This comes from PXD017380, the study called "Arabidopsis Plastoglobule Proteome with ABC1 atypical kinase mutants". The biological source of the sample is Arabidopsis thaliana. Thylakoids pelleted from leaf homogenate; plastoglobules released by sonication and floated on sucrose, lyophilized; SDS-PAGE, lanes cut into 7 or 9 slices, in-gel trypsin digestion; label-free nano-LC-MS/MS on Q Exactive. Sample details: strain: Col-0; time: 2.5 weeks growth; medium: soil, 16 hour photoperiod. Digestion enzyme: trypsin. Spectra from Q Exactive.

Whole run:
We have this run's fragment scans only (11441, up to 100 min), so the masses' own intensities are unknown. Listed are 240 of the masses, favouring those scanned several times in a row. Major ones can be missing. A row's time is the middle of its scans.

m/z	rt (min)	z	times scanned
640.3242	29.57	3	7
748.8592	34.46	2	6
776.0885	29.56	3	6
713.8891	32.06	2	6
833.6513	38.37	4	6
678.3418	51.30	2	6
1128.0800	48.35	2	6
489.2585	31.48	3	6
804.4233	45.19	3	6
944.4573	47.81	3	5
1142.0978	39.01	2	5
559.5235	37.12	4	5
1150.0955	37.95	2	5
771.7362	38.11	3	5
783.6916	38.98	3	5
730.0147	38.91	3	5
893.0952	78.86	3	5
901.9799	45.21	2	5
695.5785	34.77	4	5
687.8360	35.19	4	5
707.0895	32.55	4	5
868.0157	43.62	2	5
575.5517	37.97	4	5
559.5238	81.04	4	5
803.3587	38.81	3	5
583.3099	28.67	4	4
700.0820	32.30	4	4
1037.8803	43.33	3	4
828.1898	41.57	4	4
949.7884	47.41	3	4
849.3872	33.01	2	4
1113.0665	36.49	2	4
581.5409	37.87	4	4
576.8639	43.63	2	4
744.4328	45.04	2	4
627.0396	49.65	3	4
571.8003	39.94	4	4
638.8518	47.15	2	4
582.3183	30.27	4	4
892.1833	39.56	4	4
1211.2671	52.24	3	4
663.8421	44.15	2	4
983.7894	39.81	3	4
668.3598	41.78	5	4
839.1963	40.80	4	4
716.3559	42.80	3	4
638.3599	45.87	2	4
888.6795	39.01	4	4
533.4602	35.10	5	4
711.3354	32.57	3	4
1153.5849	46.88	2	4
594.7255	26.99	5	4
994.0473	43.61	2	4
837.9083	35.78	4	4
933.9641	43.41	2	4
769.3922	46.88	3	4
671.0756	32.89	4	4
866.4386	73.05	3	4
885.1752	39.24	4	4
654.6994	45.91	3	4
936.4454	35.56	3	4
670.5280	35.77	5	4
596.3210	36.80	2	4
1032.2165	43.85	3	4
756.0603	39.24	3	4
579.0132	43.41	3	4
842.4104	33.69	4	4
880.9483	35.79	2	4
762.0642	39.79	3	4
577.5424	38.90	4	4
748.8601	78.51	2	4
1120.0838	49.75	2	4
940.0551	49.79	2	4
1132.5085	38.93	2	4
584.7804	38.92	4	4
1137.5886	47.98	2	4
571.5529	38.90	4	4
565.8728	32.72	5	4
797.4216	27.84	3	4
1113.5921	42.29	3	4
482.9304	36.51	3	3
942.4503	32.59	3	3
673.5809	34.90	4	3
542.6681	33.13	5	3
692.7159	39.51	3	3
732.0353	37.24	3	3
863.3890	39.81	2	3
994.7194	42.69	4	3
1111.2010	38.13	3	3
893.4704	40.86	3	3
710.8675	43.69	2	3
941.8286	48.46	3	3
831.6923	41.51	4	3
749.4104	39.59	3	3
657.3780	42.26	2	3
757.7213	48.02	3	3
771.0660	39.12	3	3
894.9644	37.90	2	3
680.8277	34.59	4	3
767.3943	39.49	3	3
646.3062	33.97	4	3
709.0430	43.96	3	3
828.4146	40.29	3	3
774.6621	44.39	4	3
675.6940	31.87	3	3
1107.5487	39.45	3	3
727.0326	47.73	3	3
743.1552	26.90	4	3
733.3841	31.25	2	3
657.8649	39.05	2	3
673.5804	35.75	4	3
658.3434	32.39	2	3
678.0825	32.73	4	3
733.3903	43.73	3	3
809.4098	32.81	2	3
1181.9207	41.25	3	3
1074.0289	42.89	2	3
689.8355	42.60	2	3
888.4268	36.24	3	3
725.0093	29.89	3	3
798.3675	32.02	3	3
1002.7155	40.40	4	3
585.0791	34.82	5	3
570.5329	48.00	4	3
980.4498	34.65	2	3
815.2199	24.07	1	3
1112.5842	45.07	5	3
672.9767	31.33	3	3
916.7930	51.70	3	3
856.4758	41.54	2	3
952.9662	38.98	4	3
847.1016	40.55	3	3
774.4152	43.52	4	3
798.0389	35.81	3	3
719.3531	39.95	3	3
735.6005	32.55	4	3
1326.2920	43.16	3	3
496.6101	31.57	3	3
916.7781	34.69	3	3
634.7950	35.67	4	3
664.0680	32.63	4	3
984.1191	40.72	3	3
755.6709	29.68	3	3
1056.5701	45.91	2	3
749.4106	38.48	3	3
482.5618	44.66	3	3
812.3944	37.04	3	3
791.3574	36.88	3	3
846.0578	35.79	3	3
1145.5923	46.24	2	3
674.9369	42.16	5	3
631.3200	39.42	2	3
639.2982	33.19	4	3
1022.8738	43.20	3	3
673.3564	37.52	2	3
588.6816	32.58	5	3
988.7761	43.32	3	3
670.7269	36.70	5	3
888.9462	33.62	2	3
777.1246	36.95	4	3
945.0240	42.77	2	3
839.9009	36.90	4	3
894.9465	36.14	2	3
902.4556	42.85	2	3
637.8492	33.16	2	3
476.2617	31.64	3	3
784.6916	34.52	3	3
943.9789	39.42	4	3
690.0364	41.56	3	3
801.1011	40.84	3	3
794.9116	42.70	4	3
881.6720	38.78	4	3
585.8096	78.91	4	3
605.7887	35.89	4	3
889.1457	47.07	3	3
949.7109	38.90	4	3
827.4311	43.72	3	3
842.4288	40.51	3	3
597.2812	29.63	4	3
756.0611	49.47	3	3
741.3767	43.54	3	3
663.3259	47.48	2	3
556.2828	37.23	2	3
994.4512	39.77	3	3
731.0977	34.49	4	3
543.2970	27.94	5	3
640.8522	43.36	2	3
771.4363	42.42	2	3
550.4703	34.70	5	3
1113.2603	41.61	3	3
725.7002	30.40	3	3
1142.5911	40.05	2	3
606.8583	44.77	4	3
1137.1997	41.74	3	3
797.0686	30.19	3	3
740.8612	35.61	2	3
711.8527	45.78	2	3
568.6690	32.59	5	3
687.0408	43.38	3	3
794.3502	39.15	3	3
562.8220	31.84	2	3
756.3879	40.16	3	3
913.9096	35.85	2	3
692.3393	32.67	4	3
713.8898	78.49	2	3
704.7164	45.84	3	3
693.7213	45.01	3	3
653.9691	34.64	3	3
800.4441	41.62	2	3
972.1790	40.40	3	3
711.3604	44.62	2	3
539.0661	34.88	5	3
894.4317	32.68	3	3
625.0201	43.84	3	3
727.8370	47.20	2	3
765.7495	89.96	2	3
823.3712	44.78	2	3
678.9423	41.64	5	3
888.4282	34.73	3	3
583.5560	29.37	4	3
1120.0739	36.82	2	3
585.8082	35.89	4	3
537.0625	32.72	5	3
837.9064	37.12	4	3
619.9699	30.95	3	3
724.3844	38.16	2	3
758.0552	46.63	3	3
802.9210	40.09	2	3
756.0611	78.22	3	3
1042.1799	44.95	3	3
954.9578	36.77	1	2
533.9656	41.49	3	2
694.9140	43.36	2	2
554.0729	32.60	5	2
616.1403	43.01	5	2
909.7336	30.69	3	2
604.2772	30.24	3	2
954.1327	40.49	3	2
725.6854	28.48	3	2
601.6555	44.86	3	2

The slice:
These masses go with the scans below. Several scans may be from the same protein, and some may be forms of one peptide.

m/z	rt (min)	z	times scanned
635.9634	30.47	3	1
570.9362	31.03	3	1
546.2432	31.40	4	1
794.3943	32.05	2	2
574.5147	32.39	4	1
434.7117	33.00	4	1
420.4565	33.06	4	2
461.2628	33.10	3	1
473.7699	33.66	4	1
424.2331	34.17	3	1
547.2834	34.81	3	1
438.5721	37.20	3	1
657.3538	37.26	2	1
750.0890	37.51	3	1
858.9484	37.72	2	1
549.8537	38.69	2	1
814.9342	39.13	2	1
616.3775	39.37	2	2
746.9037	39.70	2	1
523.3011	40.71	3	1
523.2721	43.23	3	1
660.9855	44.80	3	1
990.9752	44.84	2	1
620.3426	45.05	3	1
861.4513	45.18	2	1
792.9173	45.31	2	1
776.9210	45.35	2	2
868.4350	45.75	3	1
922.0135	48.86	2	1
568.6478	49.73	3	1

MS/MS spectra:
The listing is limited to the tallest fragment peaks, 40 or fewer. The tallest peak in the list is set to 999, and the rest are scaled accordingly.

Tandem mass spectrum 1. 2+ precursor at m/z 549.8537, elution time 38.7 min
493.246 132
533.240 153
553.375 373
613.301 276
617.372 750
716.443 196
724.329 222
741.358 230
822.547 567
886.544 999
Peptide: LVGLVPM[Oxidation]LIK
Assignment confidence: 90%
Source protein: Nuclear pore complex protein NUP205 (NUP205, F4KBW6)
Peak labels: 617.37 (y5), 716.44 (y6), 886.54 (y8), 553.38 (y5-CH4SO), 822.55 (y8-CH4SO)

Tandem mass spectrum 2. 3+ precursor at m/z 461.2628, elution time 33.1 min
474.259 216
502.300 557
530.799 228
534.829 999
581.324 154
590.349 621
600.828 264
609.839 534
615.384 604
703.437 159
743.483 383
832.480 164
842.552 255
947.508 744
Peptide: SPEPEVKILVDR
Assignment confidence: 90%
Source protein: Photosystem I P700 chlorophyll a apoprotein A1 (psaA, P56766)
Peak labels: 502.30 (y4), 615.38 (y5), 743.48 (y6), 842.55 (y7), 534.83 (y9++), 590.35 (y10-H2O++)

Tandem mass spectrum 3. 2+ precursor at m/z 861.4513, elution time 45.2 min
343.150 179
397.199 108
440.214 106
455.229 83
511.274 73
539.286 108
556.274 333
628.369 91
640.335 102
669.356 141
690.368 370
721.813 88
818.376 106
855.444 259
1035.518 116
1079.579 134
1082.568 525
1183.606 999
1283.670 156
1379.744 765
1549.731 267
Peptide: GGLDPVTGGLWLTDIAH
Assignment confidence: 99%
Source protein: Photosystem I P700 chlorophyll a apoprotein A1 (psaA, P56766)
Peak labels: 455.23 (y4), 556.27 (y5), 669.36 (y6), 855.44 (y7), 1082.57 (y10), 1183.61 (y11), 1379.74 (y13), 690.37 (y13++), 440.21 (b5), 539.29 (b6), 640.34 (b7), 1035.52 (b11-H2O)

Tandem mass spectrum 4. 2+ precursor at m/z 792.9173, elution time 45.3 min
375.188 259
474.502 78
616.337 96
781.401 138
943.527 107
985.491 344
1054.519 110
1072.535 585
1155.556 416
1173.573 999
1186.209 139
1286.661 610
Peptide: GIQITSGFFQIW[Dioxidation]R
Assignment confidence: 35%
Competing matches: something unlisted (prob. 65%)
Source protein: Photosystem I P700 chlorophyll a apoprotein A1 (psaA, P56766), if the peptide is right
Peak labels: 781.40 (y5), 985.49 (y7), 1173.57 (y9), 1286.66 (y10), 1054.52 (y8-H2O), 1155.56 (y9-H2O)

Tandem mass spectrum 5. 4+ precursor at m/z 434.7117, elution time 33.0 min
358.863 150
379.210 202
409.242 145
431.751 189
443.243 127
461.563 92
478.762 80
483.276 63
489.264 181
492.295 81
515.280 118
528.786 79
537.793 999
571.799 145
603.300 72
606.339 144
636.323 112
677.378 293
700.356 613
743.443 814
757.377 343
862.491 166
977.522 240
Peptide: TSFEEWAK[Carbamidomethyl]PGHFSR
Assignment confidence: 30%
Competing matches: TSFEEWAKPGH[Carbamidomethyl]FSR (prob. 5%); something unlisted (prob. 65%)
Source protein: Photosystem I P700 chlorophyll a apoprotein A1 (psaA, P56766), if the peptide is right
Peak labels, assuming the first: 603.30 (y5), 700.36 (y6), 443.24 (y7++), 478.76 (y8++), 571.80 (y9++), 636.32 (y10++)

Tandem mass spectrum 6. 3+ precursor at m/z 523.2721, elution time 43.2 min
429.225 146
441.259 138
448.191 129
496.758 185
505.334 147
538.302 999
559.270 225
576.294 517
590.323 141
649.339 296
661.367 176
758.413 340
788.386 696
Peptide: KNWFPDIEPFFK
Assignment confidence: 90%
Source protein: Nuclear pore complex protein NUP205 (NUP205, F4KBW6)
Peak labels: 538.30 (y4), 496.76 (y8++), 429.23 (b3), 576.29 (b4), 649.34 (y5-H2O), 559.27 (b4-NH3)

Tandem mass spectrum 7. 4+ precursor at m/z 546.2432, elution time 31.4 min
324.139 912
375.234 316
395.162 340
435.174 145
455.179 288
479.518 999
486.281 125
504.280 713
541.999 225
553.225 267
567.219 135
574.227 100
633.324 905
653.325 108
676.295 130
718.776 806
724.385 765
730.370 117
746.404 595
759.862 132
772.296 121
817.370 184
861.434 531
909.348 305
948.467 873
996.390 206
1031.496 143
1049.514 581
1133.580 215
Peptide: HADAHDFDSHTSDLEEISR
Assignment confidence: 99%
Source protein: Photosystem I P700 chlorophyll a apoprotein A1 (psaA, P56766)
Peak labels: 375.23 (y3), 504.28 (y4), 633.32 (y5), 746.40 (y6), 861.43 (y7), 948.47 (y8), 1049.51 (y9), 395.16 (b4), 909.35 (b8), 455.18 (b8++), 996.39 (b9), 567.22 (b10++), 718.78 (b13++), 479.52 (b13+++), 1031.50 (y9-H2O)

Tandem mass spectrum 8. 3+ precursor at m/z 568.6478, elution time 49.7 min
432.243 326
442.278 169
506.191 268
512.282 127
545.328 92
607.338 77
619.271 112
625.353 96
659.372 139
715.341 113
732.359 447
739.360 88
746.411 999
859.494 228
Peptide: IINFEDLISNIVADK
Assignment confidence: 90%
Source protein: Nuclear pore complex protein NUP155 (NUP155, F4HXV6)
Peak labels: 432.24 (y4), 545.33 (y5), 659.37 (y6), 746.41 (y7), 859.49 (y8), 732.36 (b6), 715.34 (b6-NH3), 506.19 (int(NFED))

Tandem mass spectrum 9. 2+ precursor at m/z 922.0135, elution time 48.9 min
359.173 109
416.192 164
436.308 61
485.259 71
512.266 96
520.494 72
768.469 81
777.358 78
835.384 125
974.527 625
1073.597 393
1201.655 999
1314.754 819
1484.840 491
Peptide: NLMGILQVGVNSIISER
Assignment confidence: 90%
Source protein: Nuclear pore complex protein NUP205 (NUP205, F4KBW6)
Peak labels: 974.53 (y9), 1073.60 (y10), 1201.66 (y11), 1314.75 (y12), 1484.84 (y14), 359.17 (b3), 416.19 (b4)

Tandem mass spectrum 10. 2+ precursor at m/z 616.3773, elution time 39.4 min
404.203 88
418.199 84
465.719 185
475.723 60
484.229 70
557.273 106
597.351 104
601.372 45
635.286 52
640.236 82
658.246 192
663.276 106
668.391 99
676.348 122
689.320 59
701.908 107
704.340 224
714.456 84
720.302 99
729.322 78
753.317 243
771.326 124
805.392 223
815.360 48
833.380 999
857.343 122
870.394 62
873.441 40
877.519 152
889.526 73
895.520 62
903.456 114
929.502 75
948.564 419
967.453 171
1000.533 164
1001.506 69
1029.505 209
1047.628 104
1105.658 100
Peptide: ALVAYLNVLQK
Assignment confidence: 90%
Source protein: Nuclear pore complex protein NUP205 (NUP205, F4KBW6)
Peak labels: 601.37 (y5), 714.46 (y6), 877.52 (y7), 948.56 (y8), 1047.63 (y9)

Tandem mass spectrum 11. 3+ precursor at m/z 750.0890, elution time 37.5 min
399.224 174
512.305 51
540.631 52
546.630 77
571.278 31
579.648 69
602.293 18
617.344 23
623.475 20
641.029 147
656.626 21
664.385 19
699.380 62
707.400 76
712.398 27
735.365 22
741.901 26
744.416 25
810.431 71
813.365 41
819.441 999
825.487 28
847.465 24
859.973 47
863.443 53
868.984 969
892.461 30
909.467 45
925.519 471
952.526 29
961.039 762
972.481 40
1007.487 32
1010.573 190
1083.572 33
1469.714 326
Peptide: DLVAIVHSSLLGTSRPTPTQR
Assignment confidence: 90%
Source protein: Nuclear pore complex protein NUP205 (NUP205, F4KBW6)
Peak labels: 699.38 (y6), 707.40 (y13++), 819.44 (y15++), 868.98 (y16++), 925.52 (y17++), 961.04 (y18++), 641.03 (y18+++), 1010.57 (y19++), 399.22 (b4), 512.31 (b5), 741.90 (y14-H2O++), 810.43 (y15-H2O++), 859.97 (y16-H2O++), 952.53 (y18-NH3++), 744.42 (precursor-NH3+++)

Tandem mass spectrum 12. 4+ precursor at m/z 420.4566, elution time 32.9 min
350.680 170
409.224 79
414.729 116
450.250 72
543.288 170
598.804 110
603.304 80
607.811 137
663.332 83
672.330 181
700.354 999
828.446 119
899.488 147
Peptide: TSFEEWAKPGHFSR
Assignment confidence: 99%
Source protein: Photosystem I P700 chlorophyll a apoprotein A1 (psaA, P56766)
Peak labels: 409.22 (y3), 603.30 (y5), 700.35 (y6), 350.68 (y6++), 828.45 (y7), 414.73 (y7++), 899.49 (y8), 450.25 (y8++), 543.29 (y9++), 607.81 (y10++), 672.33 (y11++), 598.80 (y10-H2O++), 663.33 (y11-H2O++)

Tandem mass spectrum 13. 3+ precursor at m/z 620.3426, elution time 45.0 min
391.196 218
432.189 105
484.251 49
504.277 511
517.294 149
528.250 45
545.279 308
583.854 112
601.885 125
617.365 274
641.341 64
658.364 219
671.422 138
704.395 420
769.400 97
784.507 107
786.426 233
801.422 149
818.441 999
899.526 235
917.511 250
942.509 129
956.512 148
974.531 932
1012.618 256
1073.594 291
Relative to scan 9, this peptide measures about 15.99 Da heavier. Shared peaks include scan 9's y9 and y10. Shifted by that mass: scan 9's b4 to 432.19.
Peptide: NLM[Oxidation]GILQVGVNSIISER
Assignment confidence: 99%
Source protein: Nuclear pore complex protein NUP205 (NUP205, F4KBW6)
Peak labels: 391.20 (y3), 504.28 (y4), 617.37 (y5), 704.40 (y6), 818.44 (y7), 917.51 (y8), 974.53 (y9), 1073.59 (y10), 432.19 (b4), 545.28 (b5), 658.36 (b6), 786.43 (b7), 942.51 (b9), 801.42 (y7-NH3), 956.51 (y9-H2O), 528.25 (b5-NH3), 641.34 (b6-NH3), 769.40 (b7-NH3)

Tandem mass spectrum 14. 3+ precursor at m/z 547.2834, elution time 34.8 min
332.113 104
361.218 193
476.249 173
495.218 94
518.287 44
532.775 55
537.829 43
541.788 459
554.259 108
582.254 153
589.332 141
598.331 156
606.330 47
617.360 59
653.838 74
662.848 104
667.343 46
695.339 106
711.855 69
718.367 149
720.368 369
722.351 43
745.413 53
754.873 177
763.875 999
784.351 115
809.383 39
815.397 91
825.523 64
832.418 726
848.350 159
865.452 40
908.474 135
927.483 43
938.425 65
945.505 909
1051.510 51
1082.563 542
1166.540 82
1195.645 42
Peptide: LSDELHLNEIDSVR
Assignment confidence: 99%
Source protein: Nuclear pore complex protein NUP205 (NUP205, F4KBW6)
Peak labels: 361.22 (y3), 476.25 (y4), 589.33 (y5), 718.37 (y6), 832.42 (y7), 945.51 (y8), 1082.56 (y9), 541.79 (y9++), 1195.65 (y10), 598.33 (y10++), 662.85 (y11++), 720.37 (y12++), 763.88 (y13++), 695.34 (b6), 1051.51 (b9), 815.40 (y7-NH3), 927.48 (y8-H2O), 532.78 (y9-H2O++), 653.84 (y11-H2O++), 711.86 (y12-NH3++), 754.87 (y13-H2O++), 667.34 (a6), 332.11 (int(SDE)), 495.22 (int(DELH))

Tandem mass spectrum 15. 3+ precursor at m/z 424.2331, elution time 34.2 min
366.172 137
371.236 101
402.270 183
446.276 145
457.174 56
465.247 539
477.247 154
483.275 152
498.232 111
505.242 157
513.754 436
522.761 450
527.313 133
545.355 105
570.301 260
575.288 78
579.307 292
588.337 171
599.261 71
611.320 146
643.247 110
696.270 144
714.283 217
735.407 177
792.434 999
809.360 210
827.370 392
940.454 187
Peptide: LLN[Deamidated]HGFADAIAK
Assignment confidence: 99%
Source protein: Triose phosphate/phosphate translocator TPT, chloroplastic (TPT, Q9ZSR7)
Peak labels: 402.27 (y4), 588.34 (y6), 735.41 (y7), 792.43 (y8), 465.25 (y9++), 522.76 (y10++), 579.31 (y11++), 940.45 (b9), 513.75 (y10-H2O++), 570.30 (y11-H2O++)

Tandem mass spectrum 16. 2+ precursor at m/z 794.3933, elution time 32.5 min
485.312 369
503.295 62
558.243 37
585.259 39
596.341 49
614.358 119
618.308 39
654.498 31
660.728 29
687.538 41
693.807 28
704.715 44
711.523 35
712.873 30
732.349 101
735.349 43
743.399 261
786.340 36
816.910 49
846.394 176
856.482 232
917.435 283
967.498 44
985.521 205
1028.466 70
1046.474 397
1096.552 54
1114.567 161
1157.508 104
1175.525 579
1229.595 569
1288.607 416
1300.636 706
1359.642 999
Peptide: STVADEEIEEPVAAK
Assignment confidence: 99%
Source protein: Protein CHROMATIN REMODELING 4 (CHR4, F4KBP5)
Peak labels: 485.31 (y5), 614.36 (y6), 743.40 (y7), 856.48 (y8), 985.52 (y9), 1114.57 (y10), 1229.60 (y11), 1300.64 (y12), 596.34 (y6-H2O), 1096.55 (y10-H2O), 585.26 (b6-H2O)

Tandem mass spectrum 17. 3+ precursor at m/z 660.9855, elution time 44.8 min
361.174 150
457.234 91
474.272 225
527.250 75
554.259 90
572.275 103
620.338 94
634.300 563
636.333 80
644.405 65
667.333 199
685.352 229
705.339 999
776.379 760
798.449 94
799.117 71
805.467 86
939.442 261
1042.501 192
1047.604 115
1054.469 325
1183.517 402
Peptide: IDAANSLIEDYAAC[Carbamidomethyl]LEGR
Assignment confidence: 99%
Source protein: Nuclear pore complex protein NUP205 (NUP205, F4KBW6)
Peak labels: 474.27 (y4), 634.30 (y5), 705.34 (y6), 776.38 (y7), 939.44 (y8), 1054.47 (y9), 1183.52 (y10), 572.28 (b6), 685.35 (b7), 798.45 (b8), 1042.50 (b10), 554.26 (b6-H2O), 667.33 (b7-H2O)

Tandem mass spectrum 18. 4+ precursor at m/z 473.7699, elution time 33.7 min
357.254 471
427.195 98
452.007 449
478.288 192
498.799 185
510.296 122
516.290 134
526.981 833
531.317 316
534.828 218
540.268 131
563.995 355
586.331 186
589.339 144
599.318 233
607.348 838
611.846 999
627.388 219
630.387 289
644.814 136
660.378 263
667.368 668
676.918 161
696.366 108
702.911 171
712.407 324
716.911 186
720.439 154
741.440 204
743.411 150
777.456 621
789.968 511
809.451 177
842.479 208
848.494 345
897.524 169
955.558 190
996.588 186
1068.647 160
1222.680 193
Peptide: SPEPEVK[Carbamidomethyl]ILVDRDPIK
Assignment confidence: 90%
Source protein: Photosystem I P700 chlorophyll a apoprotein A1 (psaA, P56766)
Peak labels: 357.25 (y3), 743.41 (y6), 842.48 (y7), 955.56 (y8), 478.29 (y8++), 1068.65 (y9), 534.83 (y9++), 627.39 (y10++), 676.92 (y11++), 741.44 (y12++), 789.97 (y13++), 526.98 (y13+++)

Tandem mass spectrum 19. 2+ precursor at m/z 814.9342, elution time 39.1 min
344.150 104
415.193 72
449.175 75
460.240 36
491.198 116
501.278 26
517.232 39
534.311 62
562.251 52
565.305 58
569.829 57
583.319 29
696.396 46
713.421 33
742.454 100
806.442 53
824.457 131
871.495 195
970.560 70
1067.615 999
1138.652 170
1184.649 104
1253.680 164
Peptide: FDLDAPVEGTVLQPK
Assignment confidence: 90%
Source protein: Nuclear pore complex protein NUP205 (NUP205, F4KBW6)
Peak labels: 742.45 (y7), 871.50 (y8), 970.56 (y9), 1067.62 (y10), 534.31 (y10++), 1138.65 (y11), 569.83 (y11++), 1253.68 (y12), 562.25 (b5), 344.15 (int(DLD))

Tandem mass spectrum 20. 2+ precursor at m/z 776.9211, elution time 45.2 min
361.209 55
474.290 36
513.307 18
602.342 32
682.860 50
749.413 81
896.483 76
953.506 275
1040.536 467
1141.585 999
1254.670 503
Peptide: GIQITSGFFQIWR
Assignment confidence: 99%
Source protein: Photosystem I P700 chlorophyll a apoprotein A1 (psaA, P56766)
Peak labels: 474.29 (y3), 602.34 (y4), 749.41 (y5), 896.48 (y6), 953.51 (y7), 1040.54 (y8), 1141.59 (y9), 1254.67 (y10), 513.31 (b5), 682.86 (y11-H2O++)

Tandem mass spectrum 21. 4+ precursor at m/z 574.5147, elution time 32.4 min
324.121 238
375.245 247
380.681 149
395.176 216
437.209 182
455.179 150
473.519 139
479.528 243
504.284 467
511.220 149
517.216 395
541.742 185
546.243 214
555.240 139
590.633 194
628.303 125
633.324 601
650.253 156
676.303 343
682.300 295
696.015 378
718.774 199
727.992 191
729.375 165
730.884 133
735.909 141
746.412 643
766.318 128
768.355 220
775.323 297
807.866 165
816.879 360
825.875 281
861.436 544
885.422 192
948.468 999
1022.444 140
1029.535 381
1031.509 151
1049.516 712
Compared with scan 7, this peptide measures about 113.09 Da heavier. Recurring here: that scan's y4, y5, y6, y7, y8 and y9. Moved by the same mass, divided by the ion's charge: scan 7's b8 to 1022.44 (b9 here), b13++ to 775.32 (b14++ here), b13+++ to 517.22 (b14+++ here).
Peptide: LHADAHDFDSHTSDLEEISR
Assignment confidence: 99%
Source protein: Photosystem I P700 chlorophyll a apoprotein A1 (psaA, P56766)
Peak labels: 504.28 (y4), 633.32 (y5), 746.41 (y6), 861.44 (y7), 948.47 (y8), 1049.52 (y9), 768.36 (y13++), 825.88 (y14++), 682.30 (y18+++), 727.99 (y19+++), 437.21 (b4), 380.68 (b7++), 1022.44 (b9), 555.24 (b10++), 775.32 (b14++), 517.22 (b14+++), 729.38 (y6-NH3), 1031.51 (y9-H2O), 628.30 (y11-H2O++), 816.88 (y14-H2O++), 546.24 (b10-H2O++), 766.32 (b14-H2O++)

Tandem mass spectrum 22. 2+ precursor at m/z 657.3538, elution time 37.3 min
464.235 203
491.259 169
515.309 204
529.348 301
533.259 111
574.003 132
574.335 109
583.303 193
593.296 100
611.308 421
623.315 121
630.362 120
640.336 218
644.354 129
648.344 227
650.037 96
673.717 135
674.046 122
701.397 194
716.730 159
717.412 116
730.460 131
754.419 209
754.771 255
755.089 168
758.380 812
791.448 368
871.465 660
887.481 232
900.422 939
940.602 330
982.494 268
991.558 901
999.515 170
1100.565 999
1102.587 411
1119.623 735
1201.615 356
Peptide: GHQSLFDQLLR
Assignment confidence: 90%
Source protein: Nuclear pore complex protein NUP205 (NUP205, F4KBW6)
Peak labels: 529.35 (y4), 791.45 (y6), 991.56 (y8), 1119.62 (y9), 1102.59 (y9-NH3), 648.34 (precursor-H2O++)

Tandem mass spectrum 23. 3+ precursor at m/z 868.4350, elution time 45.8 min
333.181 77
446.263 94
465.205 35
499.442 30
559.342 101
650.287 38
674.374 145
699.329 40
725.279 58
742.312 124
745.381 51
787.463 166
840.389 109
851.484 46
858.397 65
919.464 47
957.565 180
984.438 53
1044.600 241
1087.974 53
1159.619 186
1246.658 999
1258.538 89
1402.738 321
Peptide: NASNSDGLVGSAQGVSDSGLLDLLEGK
Assignment confidence: 90%
Source protein: Nuclear pore complex protein NUP155 (NUP155, F4HXV6)
Peak labels: 333.18 (y3), 446.26 (y4), 559.34 (y5), 674.37 (y6), 787.46 (y7), 957.57 (y9), 1044.60 (y10), 1159.62 (y11), 1246.66 (y12), 1402.74 (y14), 858.40 (b9), 742.31 (b8-NH3), 840.39 (b9-H2O), 984.44 (b11-H2O)

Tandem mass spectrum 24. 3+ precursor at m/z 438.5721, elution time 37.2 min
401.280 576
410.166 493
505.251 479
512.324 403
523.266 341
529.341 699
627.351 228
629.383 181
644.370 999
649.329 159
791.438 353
Peptide: GHQSLFDQLLR
Assignment confidence: 90%
Source protein: Nuclear pore complex protein NUP205 (NUP205, F4KBW6)
Peak labels: 401.28 (y3), 529.34 (y4), 644.37 (y5), 791.44 (y6), 523.27 (b5), 512.32 (y4-NH3), 627.35 (y5-NH3), 505.25 (b5-H2O)

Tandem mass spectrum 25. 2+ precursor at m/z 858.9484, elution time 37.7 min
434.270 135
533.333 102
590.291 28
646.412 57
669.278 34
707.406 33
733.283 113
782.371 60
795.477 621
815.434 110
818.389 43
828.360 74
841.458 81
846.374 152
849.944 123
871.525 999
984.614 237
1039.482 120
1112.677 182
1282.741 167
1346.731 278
Peptide: SPDASM[Oxidation]QLPQIVSSLK
Assignment confidence: 99%
Source protein: Nuclear pore complex protein NUP205 (NUP205, F4KBW6)
Peak labels: 434.27 (y4), 533.33 (y5), 646.41 (y6), 871.53 (y8), 984.61 (y9), 1112.68 (y10), 1346.73 (y12), 815.43 (y15++), 733.28 (b7), 846.37 (b8), 1282.74 (y12-CH4SO), 782.37 (b8-CH4SO), 828.36 (b8-H2O), 849.94 (precursor-H2O++)

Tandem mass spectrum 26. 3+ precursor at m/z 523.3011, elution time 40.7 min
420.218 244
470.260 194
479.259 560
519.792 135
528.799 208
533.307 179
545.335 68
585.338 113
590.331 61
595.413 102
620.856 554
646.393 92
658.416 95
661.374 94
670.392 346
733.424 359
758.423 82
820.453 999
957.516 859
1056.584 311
Relative to scan 11, the neutral mass is about 680.36 Da lighter. Shifted by that mass, divided by the ion's charge: scan 11's y15++ to 479.26 (y9++ here), y16++ to 528.80 (y10++ here), y17++ to 585.34 (y11++ here), y18++ to 620.86 (y12++ here), y19++ to 670.39 (y13++ here).
Peptide: DLVAIVHSSLLGTSR
Assignment confidence: 99%
Source protein: Nuclear pore complex protein NUP205 (NUP205, F4KBW6)
Peak labels: 420.22 (y4), 533.31 (y5), 646.39 (y6), 733.42 (y7), 820.45 (y8), 957.52 (y9), 479.26 (y9++), 1056.58 (y10), 528.80 (y10++), 585.34 (y11++), 620.86 (y12++), 670.39 (y13++), 470.26 (y9-H2O++), 519.79 (y10-H2O++)

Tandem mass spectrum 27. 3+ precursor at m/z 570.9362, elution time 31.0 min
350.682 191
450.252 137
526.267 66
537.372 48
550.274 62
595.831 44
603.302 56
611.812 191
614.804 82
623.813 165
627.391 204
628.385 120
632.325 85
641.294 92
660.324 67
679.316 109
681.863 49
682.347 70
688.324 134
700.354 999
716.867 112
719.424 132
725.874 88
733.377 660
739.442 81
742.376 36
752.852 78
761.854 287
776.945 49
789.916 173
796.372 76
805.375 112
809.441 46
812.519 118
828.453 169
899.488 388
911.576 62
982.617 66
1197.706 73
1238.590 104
Relative to scan 12, this peptide measures about 31.99 Da heavier. The peaks in common include scan 12's y5, y6, y6++, y7, y8 and y8++. Shifted by that mass, divided by the ion's charge: scan 12's y10++ to 623.81, y11++ to 688.32.
Peptide: TSFEEW[Dioxidation]AKPGHFSR
Assignment confidence: 85%
Competing matches: something unlisted (prob. 15%)
Source protein: Photosystem I P700 chlorophyll a apoprotein A1 (psaA, P56766)
Peak labels: 603.30 (y5), 700.35 (y6), 350.68 (y6++), 828.45 (y7), 899.49 (y8), 450.25 (y8++), 623.81 (y10++), 688.32 (y11++), 761.85 (y12++), 805.38 (y13++), 682.35 (y6-H2O), 550.27 (y9-H2O++), 614.80 (y10-H2O++), 679.32 (y11-H2O++), 752.85 (y12-H2O++), 796.37 (y13-H2O++)

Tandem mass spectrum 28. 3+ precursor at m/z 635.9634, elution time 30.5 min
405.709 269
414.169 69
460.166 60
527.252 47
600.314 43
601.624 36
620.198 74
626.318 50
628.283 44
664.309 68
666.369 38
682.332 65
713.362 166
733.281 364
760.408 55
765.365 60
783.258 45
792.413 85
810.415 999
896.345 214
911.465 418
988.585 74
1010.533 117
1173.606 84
Peptide: IC[Carbamidomethyl]DSQEYVTPSDNIHK
Assignment confidence: 90%
Source protein: Nuclear pore complex protein NUP205 (NUP205, F4KBW6)
Peak labels: 626.32 (y5), 713.36 (y6), 810.42 (y7), 405.71 (y7++), 911.47 (y8), 1010.53 (y9), 1173.61 (y10), 733.28 (b6), 896.35 (b7), 792.41 (y7-H2O), 460.17 (int(DSQE)), 527.25 (int(PSDNI)), 664.31 (int(PSDNIH))

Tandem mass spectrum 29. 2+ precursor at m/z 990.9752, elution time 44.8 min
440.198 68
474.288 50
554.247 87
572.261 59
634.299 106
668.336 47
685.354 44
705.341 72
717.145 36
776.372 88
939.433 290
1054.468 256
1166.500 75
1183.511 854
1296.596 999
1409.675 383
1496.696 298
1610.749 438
The same neutral mass as scan 17, at another charge and at about the same time. Shared peaks include that scan's b6, b7, y5, y6, y7, y8, y9 and y10.
Peptide: IDAANSLIEDYAAC[Carbamidomethyl]LEGR
Assignment confidence: 99%
Source protein: Nuclear pore complex protein NUP205 (NUP205, F4KBW6)
Peak labels: 634.30 (y5), 705.34 (y6), 776.37 (y7), 939.43 (y8), 1054.47 (y9), 1183.51 (y10), 1296.60 (y11), 1409.68 (y12), 1496.70 (y13), 1610.75 (y14), 572.26 (b6), 685.35 (b7), 1166.50 (y10-NH3), 554.25 (b6-H2O), 668.34 (b7-NH3)

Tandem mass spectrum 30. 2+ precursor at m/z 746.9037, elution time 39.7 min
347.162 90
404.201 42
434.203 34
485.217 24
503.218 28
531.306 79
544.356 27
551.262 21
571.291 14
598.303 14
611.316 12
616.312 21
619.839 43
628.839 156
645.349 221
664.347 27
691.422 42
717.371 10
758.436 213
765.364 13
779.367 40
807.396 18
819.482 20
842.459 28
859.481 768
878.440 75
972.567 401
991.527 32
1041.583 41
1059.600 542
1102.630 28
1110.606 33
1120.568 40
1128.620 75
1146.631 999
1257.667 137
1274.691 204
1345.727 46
Peptide: FAQSSITINGWLR
Assignment confidence: 99%
Source protein: Photosystem I P700 chlorophyll a apoprotein A1 (psaA, P56766)
Peak labels: 531.31 (y4), 645.35 (y5), 758.44 (y6), 859.48 (y7), 972.57 (y8), 1059.60 (y9), 1146.63 (y10), 1274.69 (y11), 1345.73 (y12), 434.20 (b4), 842.46 (y7-NH3), 1041.58 (y9-H2O), 1128.62 (y10-H2O), 1257.67 (y11-NH3), 628.84 (y11-H2O++), 616.31 (b6-H2O)

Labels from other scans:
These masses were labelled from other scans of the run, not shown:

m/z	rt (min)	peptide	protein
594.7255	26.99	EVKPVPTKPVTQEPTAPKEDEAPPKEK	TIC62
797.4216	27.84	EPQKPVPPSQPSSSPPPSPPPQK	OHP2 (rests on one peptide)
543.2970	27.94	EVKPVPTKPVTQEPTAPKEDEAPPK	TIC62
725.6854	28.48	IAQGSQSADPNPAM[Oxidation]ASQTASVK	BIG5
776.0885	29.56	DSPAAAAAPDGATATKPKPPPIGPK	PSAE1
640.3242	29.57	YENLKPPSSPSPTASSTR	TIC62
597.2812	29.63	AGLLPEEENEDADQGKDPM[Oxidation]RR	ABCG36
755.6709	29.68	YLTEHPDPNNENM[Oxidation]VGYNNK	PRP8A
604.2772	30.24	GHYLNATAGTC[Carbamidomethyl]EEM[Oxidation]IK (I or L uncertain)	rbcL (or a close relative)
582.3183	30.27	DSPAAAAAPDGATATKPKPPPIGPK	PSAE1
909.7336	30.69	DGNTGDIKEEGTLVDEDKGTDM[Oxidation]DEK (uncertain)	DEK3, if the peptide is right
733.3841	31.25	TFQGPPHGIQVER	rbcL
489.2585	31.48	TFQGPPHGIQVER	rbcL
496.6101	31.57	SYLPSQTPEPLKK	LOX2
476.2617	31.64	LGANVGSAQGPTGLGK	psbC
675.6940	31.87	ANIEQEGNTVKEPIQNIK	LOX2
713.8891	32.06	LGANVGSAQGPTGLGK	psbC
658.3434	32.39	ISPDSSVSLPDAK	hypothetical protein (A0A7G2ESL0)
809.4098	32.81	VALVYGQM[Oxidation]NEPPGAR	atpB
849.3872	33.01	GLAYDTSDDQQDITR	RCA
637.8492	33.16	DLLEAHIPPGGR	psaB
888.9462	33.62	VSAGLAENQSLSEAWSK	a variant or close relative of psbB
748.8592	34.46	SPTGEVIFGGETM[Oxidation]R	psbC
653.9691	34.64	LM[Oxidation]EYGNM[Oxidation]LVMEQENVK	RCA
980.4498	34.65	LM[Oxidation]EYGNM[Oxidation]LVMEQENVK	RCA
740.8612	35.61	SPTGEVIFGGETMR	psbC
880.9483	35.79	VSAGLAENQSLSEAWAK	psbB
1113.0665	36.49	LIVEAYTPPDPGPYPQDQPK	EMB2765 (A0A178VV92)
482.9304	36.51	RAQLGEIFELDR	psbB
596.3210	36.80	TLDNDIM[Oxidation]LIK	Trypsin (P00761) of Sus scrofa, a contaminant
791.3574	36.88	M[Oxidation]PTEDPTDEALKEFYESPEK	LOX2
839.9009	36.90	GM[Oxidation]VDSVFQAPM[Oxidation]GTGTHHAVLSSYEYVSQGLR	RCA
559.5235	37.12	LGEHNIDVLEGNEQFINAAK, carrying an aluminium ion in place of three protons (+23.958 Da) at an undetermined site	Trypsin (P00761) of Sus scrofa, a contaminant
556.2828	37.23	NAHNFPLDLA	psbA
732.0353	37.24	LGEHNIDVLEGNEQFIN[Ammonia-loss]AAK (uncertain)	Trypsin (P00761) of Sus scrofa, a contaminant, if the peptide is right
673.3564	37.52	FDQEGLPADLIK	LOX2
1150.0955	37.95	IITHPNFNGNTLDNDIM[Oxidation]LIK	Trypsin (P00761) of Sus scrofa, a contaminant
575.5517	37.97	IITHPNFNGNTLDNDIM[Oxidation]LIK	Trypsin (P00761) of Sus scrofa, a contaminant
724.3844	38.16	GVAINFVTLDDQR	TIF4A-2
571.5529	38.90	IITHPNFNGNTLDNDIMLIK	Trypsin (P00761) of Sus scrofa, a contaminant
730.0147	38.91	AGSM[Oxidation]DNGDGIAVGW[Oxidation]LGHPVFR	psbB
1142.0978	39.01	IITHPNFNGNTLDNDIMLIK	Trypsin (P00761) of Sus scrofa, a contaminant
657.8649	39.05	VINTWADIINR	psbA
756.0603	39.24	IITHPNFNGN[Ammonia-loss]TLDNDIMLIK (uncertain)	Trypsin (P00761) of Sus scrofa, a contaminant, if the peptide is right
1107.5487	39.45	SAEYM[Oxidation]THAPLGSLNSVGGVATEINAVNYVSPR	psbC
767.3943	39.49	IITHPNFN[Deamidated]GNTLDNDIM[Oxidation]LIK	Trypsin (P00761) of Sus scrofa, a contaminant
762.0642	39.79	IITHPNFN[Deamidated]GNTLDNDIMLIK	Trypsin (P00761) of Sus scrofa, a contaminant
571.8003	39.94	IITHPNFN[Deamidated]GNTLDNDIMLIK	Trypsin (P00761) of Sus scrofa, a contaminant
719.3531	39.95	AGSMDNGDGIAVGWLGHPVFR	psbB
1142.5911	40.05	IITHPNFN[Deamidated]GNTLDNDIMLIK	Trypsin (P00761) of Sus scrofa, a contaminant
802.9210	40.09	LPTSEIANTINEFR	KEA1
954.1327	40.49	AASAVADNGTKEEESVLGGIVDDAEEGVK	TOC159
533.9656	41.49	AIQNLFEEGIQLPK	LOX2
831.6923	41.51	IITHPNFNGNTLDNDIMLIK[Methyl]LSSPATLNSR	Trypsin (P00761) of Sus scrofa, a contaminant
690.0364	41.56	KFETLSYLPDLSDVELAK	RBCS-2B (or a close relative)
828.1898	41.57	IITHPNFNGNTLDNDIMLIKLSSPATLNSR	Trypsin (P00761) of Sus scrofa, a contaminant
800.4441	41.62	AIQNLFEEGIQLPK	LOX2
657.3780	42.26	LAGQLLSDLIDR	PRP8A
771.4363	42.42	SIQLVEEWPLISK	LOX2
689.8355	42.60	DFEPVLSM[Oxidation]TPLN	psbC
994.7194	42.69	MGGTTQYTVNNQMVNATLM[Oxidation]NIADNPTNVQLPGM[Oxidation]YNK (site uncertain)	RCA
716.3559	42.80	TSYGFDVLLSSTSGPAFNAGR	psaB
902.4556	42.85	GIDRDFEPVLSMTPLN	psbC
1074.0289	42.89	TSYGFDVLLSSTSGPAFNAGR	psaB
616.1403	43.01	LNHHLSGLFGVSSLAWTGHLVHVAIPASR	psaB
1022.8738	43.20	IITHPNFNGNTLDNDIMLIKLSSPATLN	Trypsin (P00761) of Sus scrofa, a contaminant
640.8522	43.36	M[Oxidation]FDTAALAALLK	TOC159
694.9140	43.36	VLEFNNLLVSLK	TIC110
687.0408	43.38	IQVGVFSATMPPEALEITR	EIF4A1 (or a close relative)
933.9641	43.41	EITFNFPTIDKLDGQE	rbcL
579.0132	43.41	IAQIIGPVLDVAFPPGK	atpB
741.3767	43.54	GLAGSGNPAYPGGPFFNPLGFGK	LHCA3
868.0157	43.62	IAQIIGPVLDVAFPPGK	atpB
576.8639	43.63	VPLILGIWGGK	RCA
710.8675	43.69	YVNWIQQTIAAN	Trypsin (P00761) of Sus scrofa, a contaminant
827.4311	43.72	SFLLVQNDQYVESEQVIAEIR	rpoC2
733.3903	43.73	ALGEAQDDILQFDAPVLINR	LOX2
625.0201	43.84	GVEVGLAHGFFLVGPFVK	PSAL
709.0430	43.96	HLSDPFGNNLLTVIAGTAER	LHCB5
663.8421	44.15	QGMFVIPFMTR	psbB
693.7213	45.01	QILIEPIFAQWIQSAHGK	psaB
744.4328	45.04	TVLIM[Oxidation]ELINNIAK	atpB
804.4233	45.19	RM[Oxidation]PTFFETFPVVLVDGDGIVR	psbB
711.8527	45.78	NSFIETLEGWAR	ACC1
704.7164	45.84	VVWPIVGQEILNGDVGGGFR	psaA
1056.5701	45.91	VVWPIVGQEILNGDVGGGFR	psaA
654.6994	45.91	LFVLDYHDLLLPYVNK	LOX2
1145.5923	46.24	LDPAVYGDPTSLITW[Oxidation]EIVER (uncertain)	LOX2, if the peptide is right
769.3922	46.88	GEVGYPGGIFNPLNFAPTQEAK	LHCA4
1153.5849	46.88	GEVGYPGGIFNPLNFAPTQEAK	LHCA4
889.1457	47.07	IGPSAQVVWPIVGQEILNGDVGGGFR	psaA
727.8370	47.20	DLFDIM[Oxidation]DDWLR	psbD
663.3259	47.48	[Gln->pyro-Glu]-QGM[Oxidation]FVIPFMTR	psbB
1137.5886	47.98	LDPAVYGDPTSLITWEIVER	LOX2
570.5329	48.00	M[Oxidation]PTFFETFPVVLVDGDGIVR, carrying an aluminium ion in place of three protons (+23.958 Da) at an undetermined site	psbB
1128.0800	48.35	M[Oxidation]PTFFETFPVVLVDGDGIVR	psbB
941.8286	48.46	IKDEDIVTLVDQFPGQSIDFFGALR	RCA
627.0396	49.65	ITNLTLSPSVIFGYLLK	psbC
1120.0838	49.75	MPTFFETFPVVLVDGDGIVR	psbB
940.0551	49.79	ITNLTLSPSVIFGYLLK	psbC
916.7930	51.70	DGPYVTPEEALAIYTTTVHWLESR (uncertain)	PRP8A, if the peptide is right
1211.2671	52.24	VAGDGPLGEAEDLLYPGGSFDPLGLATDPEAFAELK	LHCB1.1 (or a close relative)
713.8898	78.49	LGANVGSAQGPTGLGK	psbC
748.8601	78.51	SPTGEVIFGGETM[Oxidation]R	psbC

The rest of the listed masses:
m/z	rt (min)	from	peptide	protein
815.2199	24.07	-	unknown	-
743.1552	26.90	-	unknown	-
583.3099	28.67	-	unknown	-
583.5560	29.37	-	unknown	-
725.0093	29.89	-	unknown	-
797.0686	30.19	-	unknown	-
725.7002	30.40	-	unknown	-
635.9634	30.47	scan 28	IC[Carbamidomethyl]DSQEYVTPSDNIHK	NUP205
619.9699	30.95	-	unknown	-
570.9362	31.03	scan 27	TSFEEW[Dioxidation]AKPGHFSR	psaA
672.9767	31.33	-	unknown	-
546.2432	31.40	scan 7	HADAHDFDSHTSDLEEISR	psaA
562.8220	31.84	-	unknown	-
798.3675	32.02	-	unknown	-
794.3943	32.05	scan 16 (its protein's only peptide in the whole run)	STVADEEIEEPVAAK	CHR4 (rests on one peptide)
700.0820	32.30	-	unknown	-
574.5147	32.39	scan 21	LHADAHDFDSHTSDLEEISR	psaA
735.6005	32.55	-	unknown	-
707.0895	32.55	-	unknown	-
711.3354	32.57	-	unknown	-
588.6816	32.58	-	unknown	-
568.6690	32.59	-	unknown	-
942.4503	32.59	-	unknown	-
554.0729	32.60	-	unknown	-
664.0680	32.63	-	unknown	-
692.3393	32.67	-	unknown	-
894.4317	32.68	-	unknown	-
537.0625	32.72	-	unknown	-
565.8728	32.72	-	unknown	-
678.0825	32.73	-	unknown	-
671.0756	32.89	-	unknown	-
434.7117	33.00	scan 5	TSFEEWAK[Carbamidomethyl]PGHFSR (only a guess)	psaA, if the peptide is right
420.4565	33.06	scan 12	TSFEEWAKPGHFSR	psaA
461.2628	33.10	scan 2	SPEPEVKILVDR	psaA
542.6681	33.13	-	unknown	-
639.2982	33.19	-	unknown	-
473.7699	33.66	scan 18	SPEPEVK[Carbamidomethyl]ILVDRDPIK	psaA
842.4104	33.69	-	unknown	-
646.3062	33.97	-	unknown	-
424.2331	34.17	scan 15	LLN[Deamidated]HGFADAIAK	TPT
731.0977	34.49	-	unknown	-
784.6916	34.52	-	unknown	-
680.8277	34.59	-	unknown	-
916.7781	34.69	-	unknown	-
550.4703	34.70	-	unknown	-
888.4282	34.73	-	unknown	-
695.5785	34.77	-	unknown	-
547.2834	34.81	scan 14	LSDELHLNEIDSVR	NUP205
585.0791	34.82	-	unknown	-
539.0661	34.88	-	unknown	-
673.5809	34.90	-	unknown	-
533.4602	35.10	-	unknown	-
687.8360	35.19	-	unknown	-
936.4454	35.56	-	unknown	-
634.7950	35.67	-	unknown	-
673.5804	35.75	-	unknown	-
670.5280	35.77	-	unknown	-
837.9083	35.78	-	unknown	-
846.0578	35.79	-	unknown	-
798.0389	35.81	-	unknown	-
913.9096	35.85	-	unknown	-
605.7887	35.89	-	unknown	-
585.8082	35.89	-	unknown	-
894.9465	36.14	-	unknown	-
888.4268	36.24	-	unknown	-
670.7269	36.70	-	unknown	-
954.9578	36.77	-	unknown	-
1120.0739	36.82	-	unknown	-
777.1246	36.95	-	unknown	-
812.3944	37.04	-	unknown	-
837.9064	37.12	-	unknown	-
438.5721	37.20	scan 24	GHQSLFDQLLR	NUP205
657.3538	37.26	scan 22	GHQSLFDQLLR	NUP205
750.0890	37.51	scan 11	DLVAIVHSSLLGTSRPTPTQR	NUP205
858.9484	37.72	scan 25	SPDASM[Oxidation]QLPQIVSSLK	NUP205
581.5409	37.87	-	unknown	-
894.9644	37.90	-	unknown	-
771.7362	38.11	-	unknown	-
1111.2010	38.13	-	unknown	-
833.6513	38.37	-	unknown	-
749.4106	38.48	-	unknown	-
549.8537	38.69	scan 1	LVGLVPM[Oxidation]LIK	NUP205
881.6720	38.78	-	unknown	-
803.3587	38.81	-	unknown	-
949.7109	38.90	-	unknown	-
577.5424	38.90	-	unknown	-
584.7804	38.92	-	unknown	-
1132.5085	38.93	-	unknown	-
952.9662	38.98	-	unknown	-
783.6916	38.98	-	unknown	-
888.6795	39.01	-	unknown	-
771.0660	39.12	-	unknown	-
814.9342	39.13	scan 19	FDLDAPVEGTVLQPK	NUP205
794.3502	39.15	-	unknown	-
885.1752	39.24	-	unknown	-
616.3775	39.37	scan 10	ALVAYLNVLQK	NUP205
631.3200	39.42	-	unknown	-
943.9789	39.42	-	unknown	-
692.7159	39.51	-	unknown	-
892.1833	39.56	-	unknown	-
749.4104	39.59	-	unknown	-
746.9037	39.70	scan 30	FAQSSITINGWLR	psaA
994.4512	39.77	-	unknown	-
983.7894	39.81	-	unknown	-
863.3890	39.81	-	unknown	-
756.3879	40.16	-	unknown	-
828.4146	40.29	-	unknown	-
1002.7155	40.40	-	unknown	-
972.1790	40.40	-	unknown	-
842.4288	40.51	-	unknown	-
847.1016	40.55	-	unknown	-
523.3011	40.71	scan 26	DLVAIVHSSLLGTSR	NUP205
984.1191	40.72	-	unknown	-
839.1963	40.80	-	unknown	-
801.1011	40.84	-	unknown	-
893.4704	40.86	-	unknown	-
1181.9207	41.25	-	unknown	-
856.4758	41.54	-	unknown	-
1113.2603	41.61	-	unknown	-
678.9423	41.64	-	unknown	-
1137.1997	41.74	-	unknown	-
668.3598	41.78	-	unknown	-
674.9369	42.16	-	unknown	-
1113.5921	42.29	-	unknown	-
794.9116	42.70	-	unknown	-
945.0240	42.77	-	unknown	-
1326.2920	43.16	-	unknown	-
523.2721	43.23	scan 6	KNWFPDIEPFFK	NUP205
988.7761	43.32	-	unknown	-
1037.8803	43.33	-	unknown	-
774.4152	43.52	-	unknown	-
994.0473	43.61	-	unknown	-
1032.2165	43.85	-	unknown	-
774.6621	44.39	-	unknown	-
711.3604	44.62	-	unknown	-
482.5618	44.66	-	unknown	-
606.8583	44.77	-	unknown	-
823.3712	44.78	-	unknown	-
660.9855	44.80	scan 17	IDAANSLIEDYAAC[Carbamidomethyl]LEGR	NUP205
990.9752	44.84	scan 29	IDAANSLIEDYAAC[Carbamidomethyl]LEGR	NUP205
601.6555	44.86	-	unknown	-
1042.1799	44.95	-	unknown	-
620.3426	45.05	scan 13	NLM[Oxidation]GILQVGVNSIISER	NUP205
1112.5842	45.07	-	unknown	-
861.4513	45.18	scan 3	GGLDPVTGGLWLTDIAH	psaA
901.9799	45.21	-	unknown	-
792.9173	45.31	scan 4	GIQITSGFFQIW[Dioxidation]R (only a guess)	psaA, if the peptide is right
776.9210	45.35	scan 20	GIQITSGFFQIWR	psaA
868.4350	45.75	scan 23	NASNSDGLVGSAQGVSDSGLLDLLEGK	NUP155
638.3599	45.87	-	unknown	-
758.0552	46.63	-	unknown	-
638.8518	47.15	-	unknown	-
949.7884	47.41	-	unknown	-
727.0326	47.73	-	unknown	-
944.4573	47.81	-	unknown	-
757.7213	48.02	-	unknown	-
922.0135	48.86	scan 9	NLMGILQVGVNSIISER	NUP205
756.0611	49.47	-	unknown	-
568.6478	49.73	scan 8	IINFEDLISNIVADK	NUP155
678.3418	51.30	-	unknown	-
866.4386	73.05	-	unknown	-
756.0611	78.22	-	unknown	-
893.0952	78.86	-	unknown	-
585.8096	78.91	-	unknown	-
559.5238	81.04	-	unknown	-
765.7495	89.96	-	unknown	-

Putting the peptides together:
- Scans 1, 6, 9, 10, 11, 13, 14, 17, 19, 22, 24, 25, 26, 28 and 29: 12 peptides of Nuclear pore complex protein NUP205 (NUP205, F4KBW6). These scans cover residues 6-26, 83-96, 545-555, 566-577, 752-768, 851-878, 918-932, 1098-1113, 1558-1568 and 1717-1732 of its 1838 residues.
- Scans 2, 3, 7, 12, 18, 20, 21, 27 and 30: 8 peptides of Photosystem I P700 chlorophyll a apoprotein A1 (psaA, P56766). These scans cover residues 5-34, 49-68, 134-146, 277-293 and 634-646 of its 750 residues. Scans 4 and 5 may belong here too.
- Scans 8 and 23: 2 peptides of Nuclear pore complex protein NUP155 (NUP155, F4HXV6). These scans cover residues 591-605 and 1141-1167 of its 1464 residues.